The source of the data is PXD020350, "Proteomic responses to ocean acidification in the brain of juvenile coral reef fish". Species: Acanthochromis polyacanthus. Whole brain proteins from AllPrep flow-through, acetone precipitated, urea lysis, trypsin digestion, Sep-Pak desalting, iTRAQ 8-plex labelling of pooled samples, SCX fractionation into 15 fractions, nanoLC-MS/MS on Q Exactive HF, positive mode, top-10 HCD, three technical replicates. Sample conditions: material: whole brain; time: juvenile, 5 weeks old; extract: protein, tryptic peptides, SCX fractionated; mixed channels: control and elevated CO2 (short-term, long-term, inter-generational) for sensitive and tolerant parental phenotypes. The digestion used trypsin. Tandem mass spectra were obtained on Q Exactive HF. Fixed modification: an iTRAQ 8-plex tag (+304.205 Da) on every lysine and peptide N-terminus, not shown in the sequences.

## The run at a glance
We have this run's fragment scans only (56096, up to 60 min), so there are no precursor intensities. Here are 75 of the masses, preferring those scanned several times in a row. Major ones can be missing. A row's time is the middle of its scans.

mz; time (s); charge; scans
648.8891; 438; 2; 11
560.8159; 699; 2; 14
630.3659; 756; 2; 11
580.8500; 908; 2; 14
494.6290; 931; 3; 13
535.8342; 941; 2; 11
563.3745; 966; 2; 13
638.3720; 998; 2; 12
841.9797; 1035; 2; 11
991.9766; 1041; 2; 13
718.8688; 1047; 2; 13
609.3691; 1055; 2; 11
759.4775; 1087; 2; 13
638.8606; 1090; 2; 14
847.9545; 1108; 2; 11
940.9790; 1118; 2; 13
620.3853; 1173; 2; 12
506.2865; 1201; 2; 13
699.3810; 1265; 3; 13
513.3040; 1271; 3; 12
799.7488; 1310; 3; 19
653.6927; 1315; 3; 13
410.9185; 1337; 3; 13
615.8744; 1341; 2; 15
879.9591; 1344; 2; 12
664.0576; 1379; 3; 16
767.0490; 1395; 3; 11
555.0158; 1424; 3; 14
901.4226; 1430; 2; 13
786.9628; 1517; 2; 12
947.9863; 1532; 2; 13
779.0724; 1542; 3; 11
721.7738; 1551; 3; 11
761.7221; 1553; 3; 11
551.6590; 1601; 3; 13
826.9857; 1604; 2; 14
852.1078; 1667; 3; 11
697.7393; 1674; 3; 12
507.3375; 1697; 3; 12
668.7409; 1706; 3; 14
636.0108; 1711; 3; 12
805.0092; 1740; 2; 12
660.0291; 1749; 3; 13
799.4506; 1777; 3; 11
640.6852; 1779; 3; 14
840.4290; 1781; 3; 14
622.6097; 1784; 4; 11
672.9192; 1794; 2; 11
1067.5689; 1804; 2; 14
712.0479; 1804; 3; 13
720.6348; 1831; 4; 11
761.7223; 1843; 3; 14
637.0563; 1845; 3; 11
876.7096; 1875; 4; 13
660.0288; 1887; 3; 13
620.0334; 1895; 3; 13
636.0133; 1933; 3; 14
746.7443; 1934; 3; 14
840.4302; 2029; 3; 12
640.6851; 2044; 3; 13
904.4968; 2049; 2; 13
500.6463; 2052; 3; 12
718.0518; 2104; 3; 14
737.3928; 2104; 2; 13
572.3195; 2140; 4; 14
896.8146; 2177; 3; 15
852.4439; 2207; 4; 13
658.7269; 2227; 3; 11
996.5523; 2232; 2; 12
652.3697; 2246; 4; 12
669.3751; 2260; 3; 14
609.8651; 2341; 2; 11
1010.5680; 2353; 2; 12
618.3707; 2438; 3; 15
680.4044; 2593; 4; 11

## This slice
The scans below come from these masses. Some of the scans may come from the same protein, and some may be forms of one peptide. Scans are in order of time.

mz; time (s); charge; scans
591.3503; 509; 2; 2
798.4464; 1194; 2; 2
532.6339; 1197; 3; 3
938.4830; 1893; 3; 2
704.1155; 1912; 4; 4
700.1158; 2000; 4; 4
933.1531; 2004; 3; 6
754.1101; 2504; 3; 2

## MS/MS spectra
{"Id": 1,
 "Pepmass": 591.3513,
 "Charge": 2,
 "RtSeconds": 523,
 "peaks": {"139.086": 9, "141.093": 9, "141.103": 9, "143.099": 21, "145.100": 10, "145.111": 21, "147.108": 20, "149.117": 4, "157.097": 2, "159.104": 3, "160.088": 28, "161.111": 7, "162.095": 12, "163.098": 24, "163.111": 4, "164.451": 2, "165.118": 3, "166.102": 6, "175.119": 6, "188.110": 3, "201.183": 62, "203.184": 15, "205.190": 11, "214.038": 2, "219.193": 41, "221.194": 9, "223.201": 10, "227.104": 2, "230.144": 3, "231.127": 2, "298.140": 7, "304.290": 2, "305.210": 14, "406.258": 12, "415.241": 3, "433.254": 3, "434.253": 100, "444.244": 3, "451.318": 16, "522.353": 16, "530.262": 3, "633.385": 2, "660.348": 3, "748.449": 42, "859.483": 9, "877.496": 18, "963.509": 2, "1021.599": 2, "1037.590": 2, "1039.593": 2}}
Candidate peptides: no confident match

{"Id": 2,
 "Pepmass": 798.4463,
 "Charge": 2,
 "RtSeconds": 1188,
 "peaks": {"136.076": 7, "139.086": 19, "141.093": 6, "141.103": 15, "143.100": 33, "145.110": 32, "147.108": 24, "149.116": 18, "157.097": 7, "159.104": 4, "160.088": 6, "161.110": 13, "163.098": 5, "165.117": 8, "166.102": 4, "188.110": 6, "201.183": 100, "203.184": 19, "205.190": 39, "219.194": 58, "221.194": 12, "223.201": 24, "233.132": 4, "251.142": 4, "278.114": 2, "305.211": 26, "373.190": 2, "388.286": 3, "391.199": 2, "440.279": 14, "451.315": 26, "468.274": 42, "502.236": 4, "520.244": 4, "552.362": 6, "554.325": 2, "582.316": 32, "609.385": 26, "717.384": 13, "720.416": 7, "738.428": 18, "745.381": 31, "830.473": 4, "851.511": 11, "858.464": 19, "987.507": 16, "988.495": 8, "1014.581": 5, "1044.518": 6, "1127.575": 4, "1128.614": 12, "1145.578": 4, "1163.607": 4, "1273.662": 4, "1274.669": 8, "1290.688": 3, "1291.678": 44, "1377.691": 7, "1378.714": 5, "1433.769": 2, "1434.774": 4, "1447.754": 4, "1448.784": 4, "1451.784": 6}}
Candidate peptides:
1. YNYIEGTK - 99%
Fragment ions: Imm-Y 136.076; tag ion 305.211; internal NYI 391.199; a1 440.279; y1 451.315; b1 468.274; y2 552.362; a2 554.325; b2 582.316; y3 609.385; a3 717.384; y4-H2O 720.416; y4 738.428; b3 745.381; a4 830.473; y5 851.511; b4 858.464; b5 987.507; y6 1014.581; b6 1044.518; b7-H2O 1127.575; y7 1128.614; b7 1145.578

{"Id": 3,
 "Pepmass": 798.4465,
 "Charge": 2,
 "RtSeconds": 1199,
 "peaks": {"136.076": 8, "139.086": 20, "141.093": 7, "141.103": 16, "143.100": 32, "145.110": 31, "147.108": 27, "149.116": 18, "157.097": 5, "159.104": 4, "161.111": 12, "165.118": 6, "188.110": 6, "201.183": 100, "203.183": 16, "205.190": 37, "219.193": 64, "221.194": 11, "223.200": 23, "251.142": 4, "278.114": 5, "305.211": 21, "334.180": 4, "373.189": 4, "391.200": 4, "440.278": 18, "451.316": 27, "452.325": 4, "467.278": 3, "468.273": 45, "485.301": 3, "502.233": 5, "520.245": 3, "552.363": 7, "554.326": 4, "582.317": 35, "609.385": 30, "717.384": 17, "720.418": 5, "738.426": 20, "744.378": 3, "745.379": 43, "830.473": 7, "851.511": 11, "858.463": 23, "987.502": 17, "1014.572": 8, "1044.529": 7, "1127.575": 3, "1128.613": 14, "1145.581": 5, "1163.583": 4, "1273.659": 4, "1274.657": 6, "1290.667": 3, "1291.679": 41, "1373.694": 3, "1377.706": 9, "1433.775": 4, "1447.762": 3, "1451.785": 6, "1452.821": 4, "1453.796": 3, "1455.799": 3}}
Same precursor as scan 2 and at about the same time. Recurring here: scan 2's b7, y1, y2, y3, y4, y5, y6 and y7.
Candidate peptides:
1. YNYIEGTK - 99%
Fragment ions: Imm-Y 136.076; tag ion 305.211; a1 440.278; y1 451.316; b1 468.273; y2 552.363; a2 554.326; b2 582.317; y3 609.385; a3 717.384; y4-H2O 720.418; y4 738.426; b3 745.379; a4 830.473; y5 851.511; b4 858.463; b5 987.502; y6 1014.572; b6 1044.529; y7 1128.613; b7 1145.581

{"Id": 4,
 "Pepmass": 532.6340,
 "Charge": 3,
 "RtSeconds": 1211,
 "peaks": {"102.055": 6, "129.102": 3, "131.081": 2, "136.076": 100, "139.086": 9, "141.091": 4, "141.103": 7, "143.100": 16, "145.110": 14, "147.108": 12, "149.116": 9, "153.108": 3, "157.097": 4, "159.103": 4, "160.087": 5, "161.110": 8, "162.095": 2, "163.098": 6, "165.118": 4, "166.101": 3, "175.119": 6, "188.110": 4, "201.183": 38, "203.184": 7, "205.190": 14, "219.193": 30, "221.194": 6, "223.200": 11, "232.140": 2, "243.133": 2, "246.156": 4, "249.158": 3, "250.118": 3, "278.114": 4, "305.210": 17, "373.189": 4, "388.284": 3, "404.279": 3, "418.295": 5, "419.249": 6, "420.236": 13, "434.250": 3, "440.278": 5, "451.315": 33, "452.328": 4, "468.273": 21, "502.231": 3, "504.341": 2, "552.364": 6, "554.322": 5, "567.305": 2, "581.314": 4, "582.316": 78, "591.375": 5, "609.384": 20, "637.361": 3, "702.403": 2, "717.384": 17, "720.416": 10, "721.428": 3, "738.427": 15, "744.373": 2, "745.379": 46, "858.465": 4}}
The same neutral mass as scan 3, at another charge and at about the same time. The peaks in common include scan 3's b1, b2, b3, b4, y1, y2, y3 and y4.
Candidate peptides:
1. YNYIEGTK - 99%
Fragment ions: Imm-E 102.055; Imm-Y 136.076; internal IE 243.133; internal NY-CO 250.118; internal NY 278.114; tag ion 305.210; a1 440.278; y1 451.315; b1 468.273; y2 552.364; a2 554.322; b2 582.316; y3-H2O 591.375; y3 609.384; a3 717.384; y4-H2O 720.416; y4 738.427; b3 745.379; b4 858.465

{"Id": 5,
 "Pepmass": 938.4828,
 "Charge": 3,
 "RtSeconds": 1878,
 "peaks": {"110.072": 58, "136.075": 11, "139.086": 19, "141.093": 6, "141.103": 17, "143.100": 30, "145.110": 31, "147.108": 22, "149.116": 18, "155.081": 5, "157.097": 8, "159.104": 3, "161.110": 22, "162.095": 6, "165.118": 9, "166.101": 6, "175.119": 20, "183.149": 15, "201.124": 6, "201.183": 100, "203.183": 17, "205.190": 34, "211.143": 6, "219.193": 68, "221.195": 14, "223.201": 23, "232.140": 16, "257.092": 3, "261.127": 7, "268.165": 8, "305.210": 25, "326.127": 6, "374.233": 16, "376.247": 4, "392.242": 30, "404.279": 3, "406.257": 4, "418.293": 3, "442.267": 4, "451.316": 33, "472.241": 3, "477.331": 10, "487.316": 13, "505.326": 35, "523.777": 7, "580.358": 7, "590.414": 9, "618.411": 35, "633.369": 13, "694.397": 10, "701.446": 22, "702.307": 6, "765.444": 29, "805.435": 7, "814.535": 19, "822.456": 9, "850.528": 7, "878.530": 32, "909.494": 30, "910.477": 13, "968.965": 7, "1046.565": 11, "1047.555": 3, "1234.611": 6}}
Candidate peptides:
1. SIIM[+15.9949]LPIGGFDDGMHSQNEK - 99%
Fragment ions: Imm-H 110.072; internal PIG 268.165; tag ion 305.210; internal GMH 326.127; b1 392.242; y1 451.316; a2 477.331; b2-H2O 487.316; b2 505.326; y6^2 523.777; y2 580.358; a3 590.414; b3 618.411; y3 694.397; b4-CH4SO 701.446; b4 765.444; y4-NH3 805.435; b5-CH4SO 814.535; y4 822.456; a5 850.528; b5 878.530; y5 909.494; y8 1234.611

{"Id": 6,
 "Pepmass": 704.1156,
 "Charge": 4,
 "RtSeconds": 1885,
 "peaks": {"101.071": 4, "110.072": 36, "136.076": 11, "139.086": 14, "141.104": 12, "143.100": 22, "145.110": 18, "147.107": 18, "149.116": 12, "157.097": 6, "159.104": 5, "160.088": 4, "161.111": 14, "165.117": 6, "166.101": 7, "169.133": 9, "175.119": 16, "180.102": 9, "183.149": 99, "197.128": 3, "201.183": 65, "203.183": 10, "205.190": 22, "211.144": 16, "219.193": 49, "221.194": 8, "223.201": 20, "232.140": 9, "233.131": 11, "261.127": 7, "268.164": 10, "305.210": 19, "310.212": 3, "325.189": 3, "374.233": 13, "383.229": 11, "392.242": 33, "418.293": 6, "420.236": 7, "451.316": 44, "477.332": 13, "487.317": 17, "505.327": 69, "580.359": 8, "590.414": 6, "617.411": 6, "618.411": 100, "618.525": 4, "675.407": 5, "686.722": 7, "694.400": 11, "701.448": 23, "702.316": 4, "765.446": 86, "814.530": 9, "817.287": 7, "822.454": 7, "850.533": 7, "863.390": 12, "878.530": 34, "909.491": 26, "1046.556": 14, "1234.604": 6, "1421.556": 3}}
Same neutral mass as scan 5, at another charge and at about the same time. Recurring here: scan 5's b4, b5, y1, y2, y3, y4, y5 and y8.
Candidate peptides:
1. SIIM[+15.9949]LPIGGFDDGMHSQNEK - 99%
Fragment ions: Imm-Q 101.071; Imm-H 110.072; internal LP-CO 183.149; internal LP 211.144; internal IM[+15.9949]-CO 233.131; internal IM[+15.9949] 261.127; internal PIG 268.164; tag ion 305.210; b1 392.242; y1 451.316; a2 477.332; b2-H2O 487.317; b2 505.327; y2 580.359; a3 590.414; b3 618.411; y3 694.400; b4-CH4SO 701.448; b4 765.446; b5-CH4SO 814.530; y4 822.454; a5 850.533; y13^2 863.390; b5 878.530; y5 909.491; y6 1046.556; y8 1234.604

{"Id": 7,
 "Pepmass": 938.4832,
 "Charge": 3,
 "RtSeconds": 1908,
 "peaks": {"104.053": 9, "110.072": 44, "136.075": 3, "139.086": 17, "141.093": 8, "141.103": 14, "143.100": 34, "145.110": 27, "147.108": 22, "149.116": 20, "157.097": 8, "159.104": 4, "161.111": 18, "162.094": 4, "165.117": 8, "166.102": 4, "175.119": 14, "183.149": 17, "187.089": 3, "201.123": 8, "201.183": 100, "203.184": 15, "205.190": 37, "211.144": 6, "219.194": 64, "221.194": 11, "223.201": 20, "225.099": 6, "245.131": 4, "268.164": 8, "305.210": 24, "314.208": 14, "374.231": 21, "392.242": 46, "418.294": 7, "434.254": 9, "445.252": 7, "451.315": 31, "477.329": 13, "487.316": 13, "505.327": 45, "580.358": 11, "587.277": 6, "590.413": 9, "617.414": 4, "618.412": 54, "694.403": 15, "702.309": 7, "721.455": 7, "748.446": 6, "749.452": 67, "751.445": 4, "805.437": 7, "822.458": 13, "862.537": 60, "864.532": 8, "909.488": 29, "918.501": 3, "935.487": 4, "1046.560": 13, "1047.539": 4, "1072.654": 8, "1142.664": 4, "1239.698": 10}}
The same precursor as scan 5. A modification may sit on another residue here, which would move the fragments between the two sites. The peaks in common include scan 5's b1, b2, b3, y1, y2, y3, y4 and y5.
Candidate peptides:
1. SIIMLPIGGFDDGM[+15.9949]HSQNEK - 99%
Fragment ions: Imm-M 104.053; Imm-H 110.072; internal LP-CO 183.149; internal LP 211.144; internal HS 225.099; internal IM 245.131; internal PIG 268.164; tag ion 305.210; b1 392.242; y1 451.315; a2 477.329; b2-H2O 487.316; b2 505.327; y2 580.358; internal PIGGFD 587.277; a3 590.413; b3 618.412; y3 694.403; a4 721.455; b4 749.452; y4-NH3 805.437; y4 822.458; b5 862.537; y5 909.488; y6 1046.560; b7 1072.654

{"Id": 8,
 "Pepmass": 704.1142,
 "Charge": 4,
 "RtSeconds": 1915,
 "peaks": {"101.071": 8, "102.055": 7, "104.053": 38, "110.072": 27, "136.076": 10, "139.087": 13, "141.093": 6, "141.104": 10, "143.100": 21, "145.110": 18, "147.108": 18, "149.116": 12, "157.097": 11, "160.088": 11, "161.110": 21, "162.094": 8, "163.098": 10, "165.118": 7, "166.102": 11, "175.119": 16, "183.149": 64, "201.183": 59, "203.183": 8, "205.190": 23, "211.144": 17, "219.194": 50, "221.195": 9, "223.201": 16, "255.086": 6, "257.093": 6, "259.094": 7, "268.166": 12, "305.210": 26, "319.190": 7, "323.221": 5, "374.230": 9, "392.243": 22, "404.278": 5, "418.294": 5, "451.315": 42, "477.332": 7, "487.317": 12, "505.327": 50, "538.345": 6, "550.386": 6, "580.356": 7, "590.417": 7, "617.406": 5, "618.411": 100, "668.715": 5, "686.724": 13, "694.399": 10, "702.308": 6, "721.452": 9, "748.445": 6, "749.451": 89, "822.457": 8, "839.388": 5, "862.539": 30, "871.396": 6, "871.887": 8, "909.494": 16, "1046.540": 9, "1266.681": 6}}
The same neutral mass as scan 7, in a different charge state and at about the same time. Recurring here: that scan's b4, b5, y1, y2, y3, y4, y5 and y6.
Candidate peptides:
1. SIIMLPIGGFDDGM[+15.9949]HSQNEK - 99%
Fragment ions: Imm-Q 101.071; Imm-E 102.055; Imm-M 104.053; Imm-H 110.072; internal LP-CO 183.149; internal LP 211.144; internal PIG 268.166; tag ion 305.210; b1 392.243; y1 451.315; a2 477.332; b2-H2O 487.317; b2 505.327; y2 580.356; a3 590.417; b3 618.411; y3 694.399; a4 721.452; b4 749.451; y4 822.457; y13-CH4SO^2 839.388; b5 862.539; y13^2 871.396; y5 909.494; y6 1046.540

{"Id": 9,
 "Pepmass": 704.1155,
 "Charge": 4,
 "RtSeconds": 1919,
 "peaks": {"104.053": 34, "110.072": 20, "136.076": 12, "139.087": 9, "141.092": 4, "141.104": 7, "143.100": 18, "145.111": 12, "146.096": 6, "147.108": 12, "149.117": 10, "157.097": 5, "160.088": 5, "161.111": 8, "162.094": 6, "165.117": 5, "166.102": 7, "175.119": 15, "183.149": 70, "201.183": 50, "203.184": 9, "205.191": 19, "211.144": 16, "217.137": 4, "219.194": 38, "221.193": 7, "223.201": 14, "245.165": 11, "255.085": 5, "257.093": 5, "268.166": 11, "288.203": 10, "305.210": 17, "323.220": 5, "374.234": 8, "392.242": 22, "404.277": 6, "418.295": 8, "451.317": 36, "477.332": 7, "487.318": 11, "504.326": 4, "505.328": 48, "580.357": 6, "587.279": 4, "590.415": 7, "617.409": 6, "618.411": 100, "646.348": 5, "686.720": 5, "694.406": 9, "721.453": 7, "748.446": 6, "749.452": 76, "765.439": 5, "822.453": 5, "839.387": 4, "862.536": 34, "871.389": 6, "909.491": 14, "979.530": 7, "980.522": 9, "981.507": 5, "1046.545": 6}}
Same precursor as scan 6. A modification may sit on another residue here, which would move the fragments between the two sites. Shared peaks include scan 6's b2, b3, y1, y2, y3, y4, y5 and y6.
Candidate peptides:
1. SIIMLPIGGFDDGM[+15.9949]HSQNEK - 99%
Fragment ions: Imm-M 104.053; Imm-H 110.072; internal LP-CO 183.149; internal LP 211.144; internal PIG 268.166; tag ion 305.210; b1 392.242; y1 451.317; a2 477.332; b2-H2O 487.318; b2 505.328; y2 580.357; internal PIGGFD 587.279; a3 590.415; b3 618.411; y3 694.406; a4 721.453; b4 749.452; y4 822.453; y13-CH4SO^2 839.387; b5 862.536; y13^2 871.389; y5 909.491; y6 1046.545

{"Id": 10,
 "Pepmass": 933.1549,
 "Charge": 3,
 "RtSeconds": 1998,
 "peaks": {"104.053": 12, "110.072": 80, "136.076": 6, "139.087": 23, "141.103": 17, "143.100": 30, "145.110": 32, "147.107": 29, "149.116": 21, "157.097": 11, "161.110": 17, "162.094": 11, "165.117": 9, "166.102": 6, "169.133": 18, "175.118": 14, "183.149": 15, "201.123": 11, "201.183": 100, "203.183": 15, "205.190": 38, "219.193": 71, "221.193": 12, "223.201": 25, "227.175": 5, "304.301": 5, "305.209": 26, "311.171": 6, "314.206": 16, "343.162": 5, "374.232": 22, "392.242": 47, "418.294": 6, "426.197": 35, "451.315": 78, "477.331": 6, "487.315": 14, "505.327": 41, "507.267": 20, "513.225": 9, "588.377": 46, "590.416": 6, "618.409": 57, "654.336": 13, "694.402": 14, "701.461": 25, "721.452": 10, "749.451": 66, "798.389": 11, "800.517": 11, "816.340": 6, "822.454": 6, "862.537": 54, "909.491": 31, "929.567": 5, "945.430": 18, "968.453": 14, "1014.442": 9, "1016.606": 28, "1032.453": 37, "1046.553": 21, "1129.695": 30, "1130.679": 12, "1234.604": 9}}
Compared with scan 5, this peptide measures about 15.98 Da lighter. Recurring here: scan 5's b1, b2, b3, y1, y3, y4, y5 and y8. Shifted by that mass: scan 5's b4 to 749.451, b5 to 862.537.
Candidate peptides:
1. SIIMLPIGGFDDGMHSQNEK - 98%
Fragment ions: Imm-M 104.053; Imm-H 110.072; tag ion 305.209; b1 392.242; y1 451.315; a2 477.331; b2-H2O 487.315; b2 505.327; a3 590.416; b3 618.409; y3 694.402; a4 721.452; b4 749.451; y4 822.454; b5 862.537; y5 909.491; y15^2 968.453; y6 1046.553; b8 1129.695; y8 1234.604

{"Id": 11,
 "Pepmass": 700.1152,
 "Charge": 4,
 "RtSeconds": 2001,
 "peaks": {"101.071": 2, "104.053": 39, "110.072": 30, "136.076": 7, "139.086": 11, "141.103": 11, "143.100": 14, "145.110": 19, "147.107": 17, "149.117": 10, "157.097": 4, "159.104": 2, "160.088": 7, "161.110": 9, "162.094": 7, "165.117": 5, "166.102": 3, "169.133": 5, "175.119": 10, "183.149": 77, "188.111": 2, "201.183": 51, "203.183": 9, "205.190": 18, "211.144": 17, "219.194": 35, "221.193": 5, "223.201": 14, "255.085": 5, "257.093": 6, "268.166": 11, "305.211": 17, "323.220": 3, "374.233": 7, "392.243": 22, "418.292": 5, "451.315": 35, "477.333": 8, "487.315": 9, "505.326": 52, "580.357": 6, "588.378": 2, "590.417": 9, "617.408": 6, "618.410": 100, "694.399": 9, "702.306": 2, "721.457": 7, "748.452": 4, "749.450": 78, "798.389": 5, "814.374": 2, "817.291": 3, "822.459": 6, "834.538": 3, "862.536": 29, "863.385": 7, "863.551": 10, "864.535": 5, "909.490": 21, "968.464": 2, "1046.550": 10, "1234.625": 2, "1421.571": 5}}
Same neutral mass as scan 10, at another charge and at about the same time. Recurring here: that scan's b4, b5, y1, y3, y4, y5, y6 and y15^2.
Candidate peptides:
1. SIIMLPIGGFDDGMHSQNEK - 99%
Fragment ions: Imm-Q 101.071; Imm-M 104.053; Imm-H 110.072; internal LP-CO 183.149; internal LP 211.144; internal PIG 268.166; tag ion 305.211; b1 392.243; y1 451.315; a2 477.333; b2-H2O 487.315; b2 505.326; y2 580.357; a3 590.417; b3 618.410; y3 694.399; a4 721.457; b4 749.450; y4 822.459; a5 834.538; b5 862.536; y13^2 863.385; y5 909.490; y15^2 968.464; y6 1046.550

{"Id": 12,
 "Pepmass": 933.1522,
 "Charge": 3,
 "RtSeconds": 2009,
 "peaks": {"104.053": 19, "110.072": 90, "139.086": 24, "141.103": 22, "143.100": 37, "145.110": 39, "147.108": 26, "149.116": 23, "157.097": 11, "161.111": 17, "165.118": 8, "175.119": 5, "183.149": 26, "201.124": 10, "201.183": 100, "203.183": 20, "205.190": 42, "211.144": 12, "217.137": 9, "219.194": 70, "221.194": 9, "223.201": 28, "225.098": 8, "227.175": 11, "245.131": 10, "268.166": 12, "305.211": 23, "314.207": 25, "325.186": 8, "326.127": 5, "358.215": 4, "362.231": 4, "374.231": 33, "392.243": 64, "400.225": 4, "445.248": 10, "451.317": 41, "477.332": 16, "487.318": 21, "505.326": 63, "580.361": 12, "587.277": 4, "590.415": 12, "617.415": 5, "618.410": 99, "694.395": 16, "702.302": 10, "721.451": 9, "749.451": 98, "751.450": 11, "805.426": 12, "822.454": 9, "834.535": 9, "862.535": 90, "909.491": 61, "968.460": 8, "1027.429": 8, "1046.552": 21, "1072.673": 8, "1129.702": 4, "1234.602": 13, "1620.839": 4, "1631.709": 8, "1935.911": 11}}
The same neutral mass as scan 11, at another charge and at about the same time. The peaks in common include that scan's b5, y1, y2, y3, y4, y5, y6 and y15^2.
Candidate peptides:
1. SIIMLPIGGFDDGMHSQNEK - 99%
Fragment ions: Imm-M 104.053; Imm-H 110.072; internal LP-CO 183.149; internal LP 211.144; internal IM-CO 217.137; internal HS 225.098; internal II 227.175; internal IM 245.131; internal PIG 268.166; tag ion 305.211; internal PIGG 325.186; internal GMH 326.127; internal IIM 358.215; b1 392.243; y1 451.317; a2 477.332; b2-H2O 487.318; b2 505.326; y2 580.361; internal PIGGFD 587.277; a3 590.415; b3 618.410; y3 694.395; a4 721.451; b4 749.451; y4-NH3 805.426; y4 822.454; a5 834.535; b5 862.535; y5 909.491; y15^2 968.460; y6 1046.552; b7 1072.673; b8 1129.702; y8 1234.602; y15 1935.911

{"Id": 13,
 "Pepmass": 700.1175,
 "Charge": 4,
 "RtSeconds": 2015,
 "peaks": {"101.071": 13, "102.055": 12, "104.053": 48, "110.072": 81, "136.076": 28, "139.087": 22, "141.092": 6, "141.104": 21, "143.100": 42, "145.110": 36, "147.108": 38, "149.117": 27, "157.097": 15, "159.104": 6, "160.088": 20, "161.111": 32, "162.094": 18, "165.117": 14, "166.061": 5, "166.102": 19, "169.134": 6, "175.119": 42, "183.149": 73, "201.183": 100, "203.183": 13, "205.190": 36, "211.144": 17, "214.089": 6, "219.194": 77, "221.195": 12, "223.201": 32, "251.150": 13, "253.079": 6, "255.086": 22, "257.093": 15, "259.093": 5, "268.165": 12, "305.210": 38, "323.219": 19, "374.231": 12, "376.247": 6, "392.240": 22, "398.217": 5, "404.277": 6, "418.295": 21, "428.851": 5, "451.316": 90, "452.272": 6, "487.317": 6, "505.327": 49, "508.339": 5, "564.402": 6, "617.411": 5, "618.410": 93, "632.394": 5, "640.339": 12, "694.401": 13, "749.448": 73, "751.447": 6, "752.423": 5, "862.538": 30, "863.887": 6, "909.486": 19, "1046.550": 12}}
The same neutral mass as scan 10, at another charge and at about the same time. The peaks in common include that scan's b2, b3, b4, b5, y1, y3, y5 and y6.
Candidate peptides:
1. SIIMLPIGGFDDGMHSQNEK - 90%
Fragment ions: Imm-Q 101.071; Imm-E 102.055; Imm-M 104.053; Imm-H 110.072; internal PIG 268.165; tag ion 305.210; b1 392.240; y1 451.316; b2-H2O 487.317; b2 505.327; b3 618.410; y3 694.401; b4 749.448; b5 862.538; y5 909.486; y6 1046.550

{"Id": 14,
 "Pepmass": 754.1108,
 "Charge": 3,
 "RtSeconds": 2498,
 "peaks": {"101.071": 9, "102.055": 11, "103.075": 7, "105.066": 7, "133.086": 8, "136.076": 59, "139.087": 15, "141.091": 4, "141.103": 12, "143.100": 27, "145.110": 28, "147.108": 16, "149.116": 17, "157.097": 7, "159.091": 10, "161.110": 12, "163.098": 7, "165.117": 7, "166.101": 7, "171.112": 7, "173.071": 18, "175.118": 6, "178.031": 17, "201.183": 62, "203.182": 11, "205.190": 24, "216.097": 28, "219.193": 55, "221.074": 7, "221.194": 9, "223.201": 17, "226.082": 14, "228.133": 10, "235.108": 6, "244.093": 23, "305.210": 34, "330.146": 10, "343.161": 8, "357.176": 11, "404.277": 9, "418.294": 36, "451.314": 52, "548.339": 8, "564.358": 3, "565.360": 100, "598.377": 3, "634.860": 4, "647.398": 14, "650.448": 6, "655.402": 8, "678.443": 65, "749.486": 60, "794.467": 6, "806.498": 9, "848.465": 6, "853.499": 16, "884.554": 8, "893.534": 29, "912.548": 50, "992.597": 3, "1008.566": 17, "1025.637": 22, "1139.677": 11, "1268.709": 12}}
Candidate peptides:
1. LFIAYLNEVSQINK - 99%
Fragment ions: Imm-Q 101.071; Imm-E 102.055; Imm-Y 136.076; internal SQ 216.097; internal NE-H2O 226.082; internal LN 228.133; internal AY 235.108; internal NE 244.093; tag ion 305.210; internal NEV 343.161; internal LNE 357.176; b1 418.294; y1 451.314; y2-NH3 548.339; b2 565.360; a3 650.448; b3 678.443; b4 749.486; y4 806.498; y12^2 848.465; a5 884.554; y5 893.534; b5 912.548; y6 992.597; b6 1025.637; b7 1139.677; b8 1268.709

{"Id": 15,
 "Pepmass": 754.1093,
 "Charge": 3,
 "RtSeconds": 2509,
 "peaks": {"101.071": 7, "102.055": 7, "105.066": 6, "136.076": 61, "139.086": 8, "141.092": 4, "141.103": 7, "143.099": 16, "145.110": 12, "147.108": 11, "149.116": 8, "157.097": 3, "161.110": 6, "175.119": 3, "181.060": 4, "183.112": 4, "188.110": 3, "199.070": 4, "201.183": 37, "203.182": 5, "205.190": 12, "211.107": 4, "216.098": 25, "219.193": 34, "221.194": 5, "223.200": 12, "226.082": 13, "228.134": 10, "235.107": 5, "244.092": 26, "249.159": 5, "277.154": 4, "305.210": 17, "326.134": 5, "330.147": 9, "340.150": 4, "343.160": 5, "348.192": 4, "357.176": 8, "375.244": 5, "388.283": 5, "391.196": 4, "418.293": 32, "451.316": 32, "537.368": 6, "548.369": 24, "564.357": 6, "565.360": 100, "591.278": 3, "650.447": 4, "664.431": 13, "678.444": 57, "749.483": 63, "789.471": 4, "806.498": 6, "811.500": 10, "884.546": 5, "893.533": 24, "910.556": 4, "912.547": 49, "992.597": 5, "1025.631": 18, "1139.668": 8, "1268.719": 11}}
Same precursor as scan 14 and at about the same time. Shared peaks include that scan's b5, b6, b7, b8, y1, y4, y5 and y6.
Candidate peptides:
1. LFIAYLNEVSQINK - 99%
Fragment ions: Imm-Q 101.071; Imm-E 102.055; Imm-Y 136.076; internal SQ 216.098; internal NE-H2O 226.082; internal LN 228.134; internal AY 235.107; internal NE 244.092; internal YL-CO 249.159; internal YL 277.154; tag ion 305.210; internal NEV 343.160; internal IAY 348.192; internal LNE 357.176; internal YLN 391.196; b1 418.293; y1 451.316; a2 537.368; b2 565.360; a3 650.447; b3 678.444; b4 749.483; y4-NH3 789.471; y4 806.498; a5 884.546; y5 893.533; b5 912.547; y6 992.597; b6 1025.631; b7 1139.668; b8 1268.719

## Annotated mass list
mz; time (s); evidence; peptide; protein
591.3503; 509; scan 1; unknown; -
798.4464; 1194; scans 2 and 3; YNYIEGTK; Carnosine dipeptidase 1 (A0A3Q1G7V7)
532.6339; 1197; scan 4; YNYIEGTK; Carnosine dipeptidase 1 (A0A3Q1G7V7)
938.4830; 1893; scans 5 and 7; SIIM[+15.9949]LPIGGFDDGMHSQNEK; Carnosine dipeptidase 1 (A0A3Q1G7V7)
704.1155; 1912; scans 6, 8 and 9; SIIM[+15.9949]LPIGGFDDGMHSQNEK; Carnosine dipeptidase 1 (A0A3Q1G7V7)
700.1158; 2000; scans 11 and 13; SIIMLPIGGFDDGMHSQNEK; Carnosine dipeptidase 1 (A0A3Q1G7V7)
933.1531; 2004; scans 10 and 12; SIIMLPIGGFDDGMHSQNEK; Carnosine dipeptidase 1 (A0A3Q1G7V7)
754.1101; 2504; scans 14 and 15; LFIAYLNEVSQINK; Carnosine dipeptidase 1 (A0A3Q1G7V7)

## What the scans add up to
- Scans 2, 3, 4, 5, 6, 7, 8, 9, 10, 11, 12, 13, 14 and 15: 3 peptides of Carnosine dipeptidase 1 (A0A3Q1G7V7). These scans cover residues 447-466 and 470-491 of its 494 residues.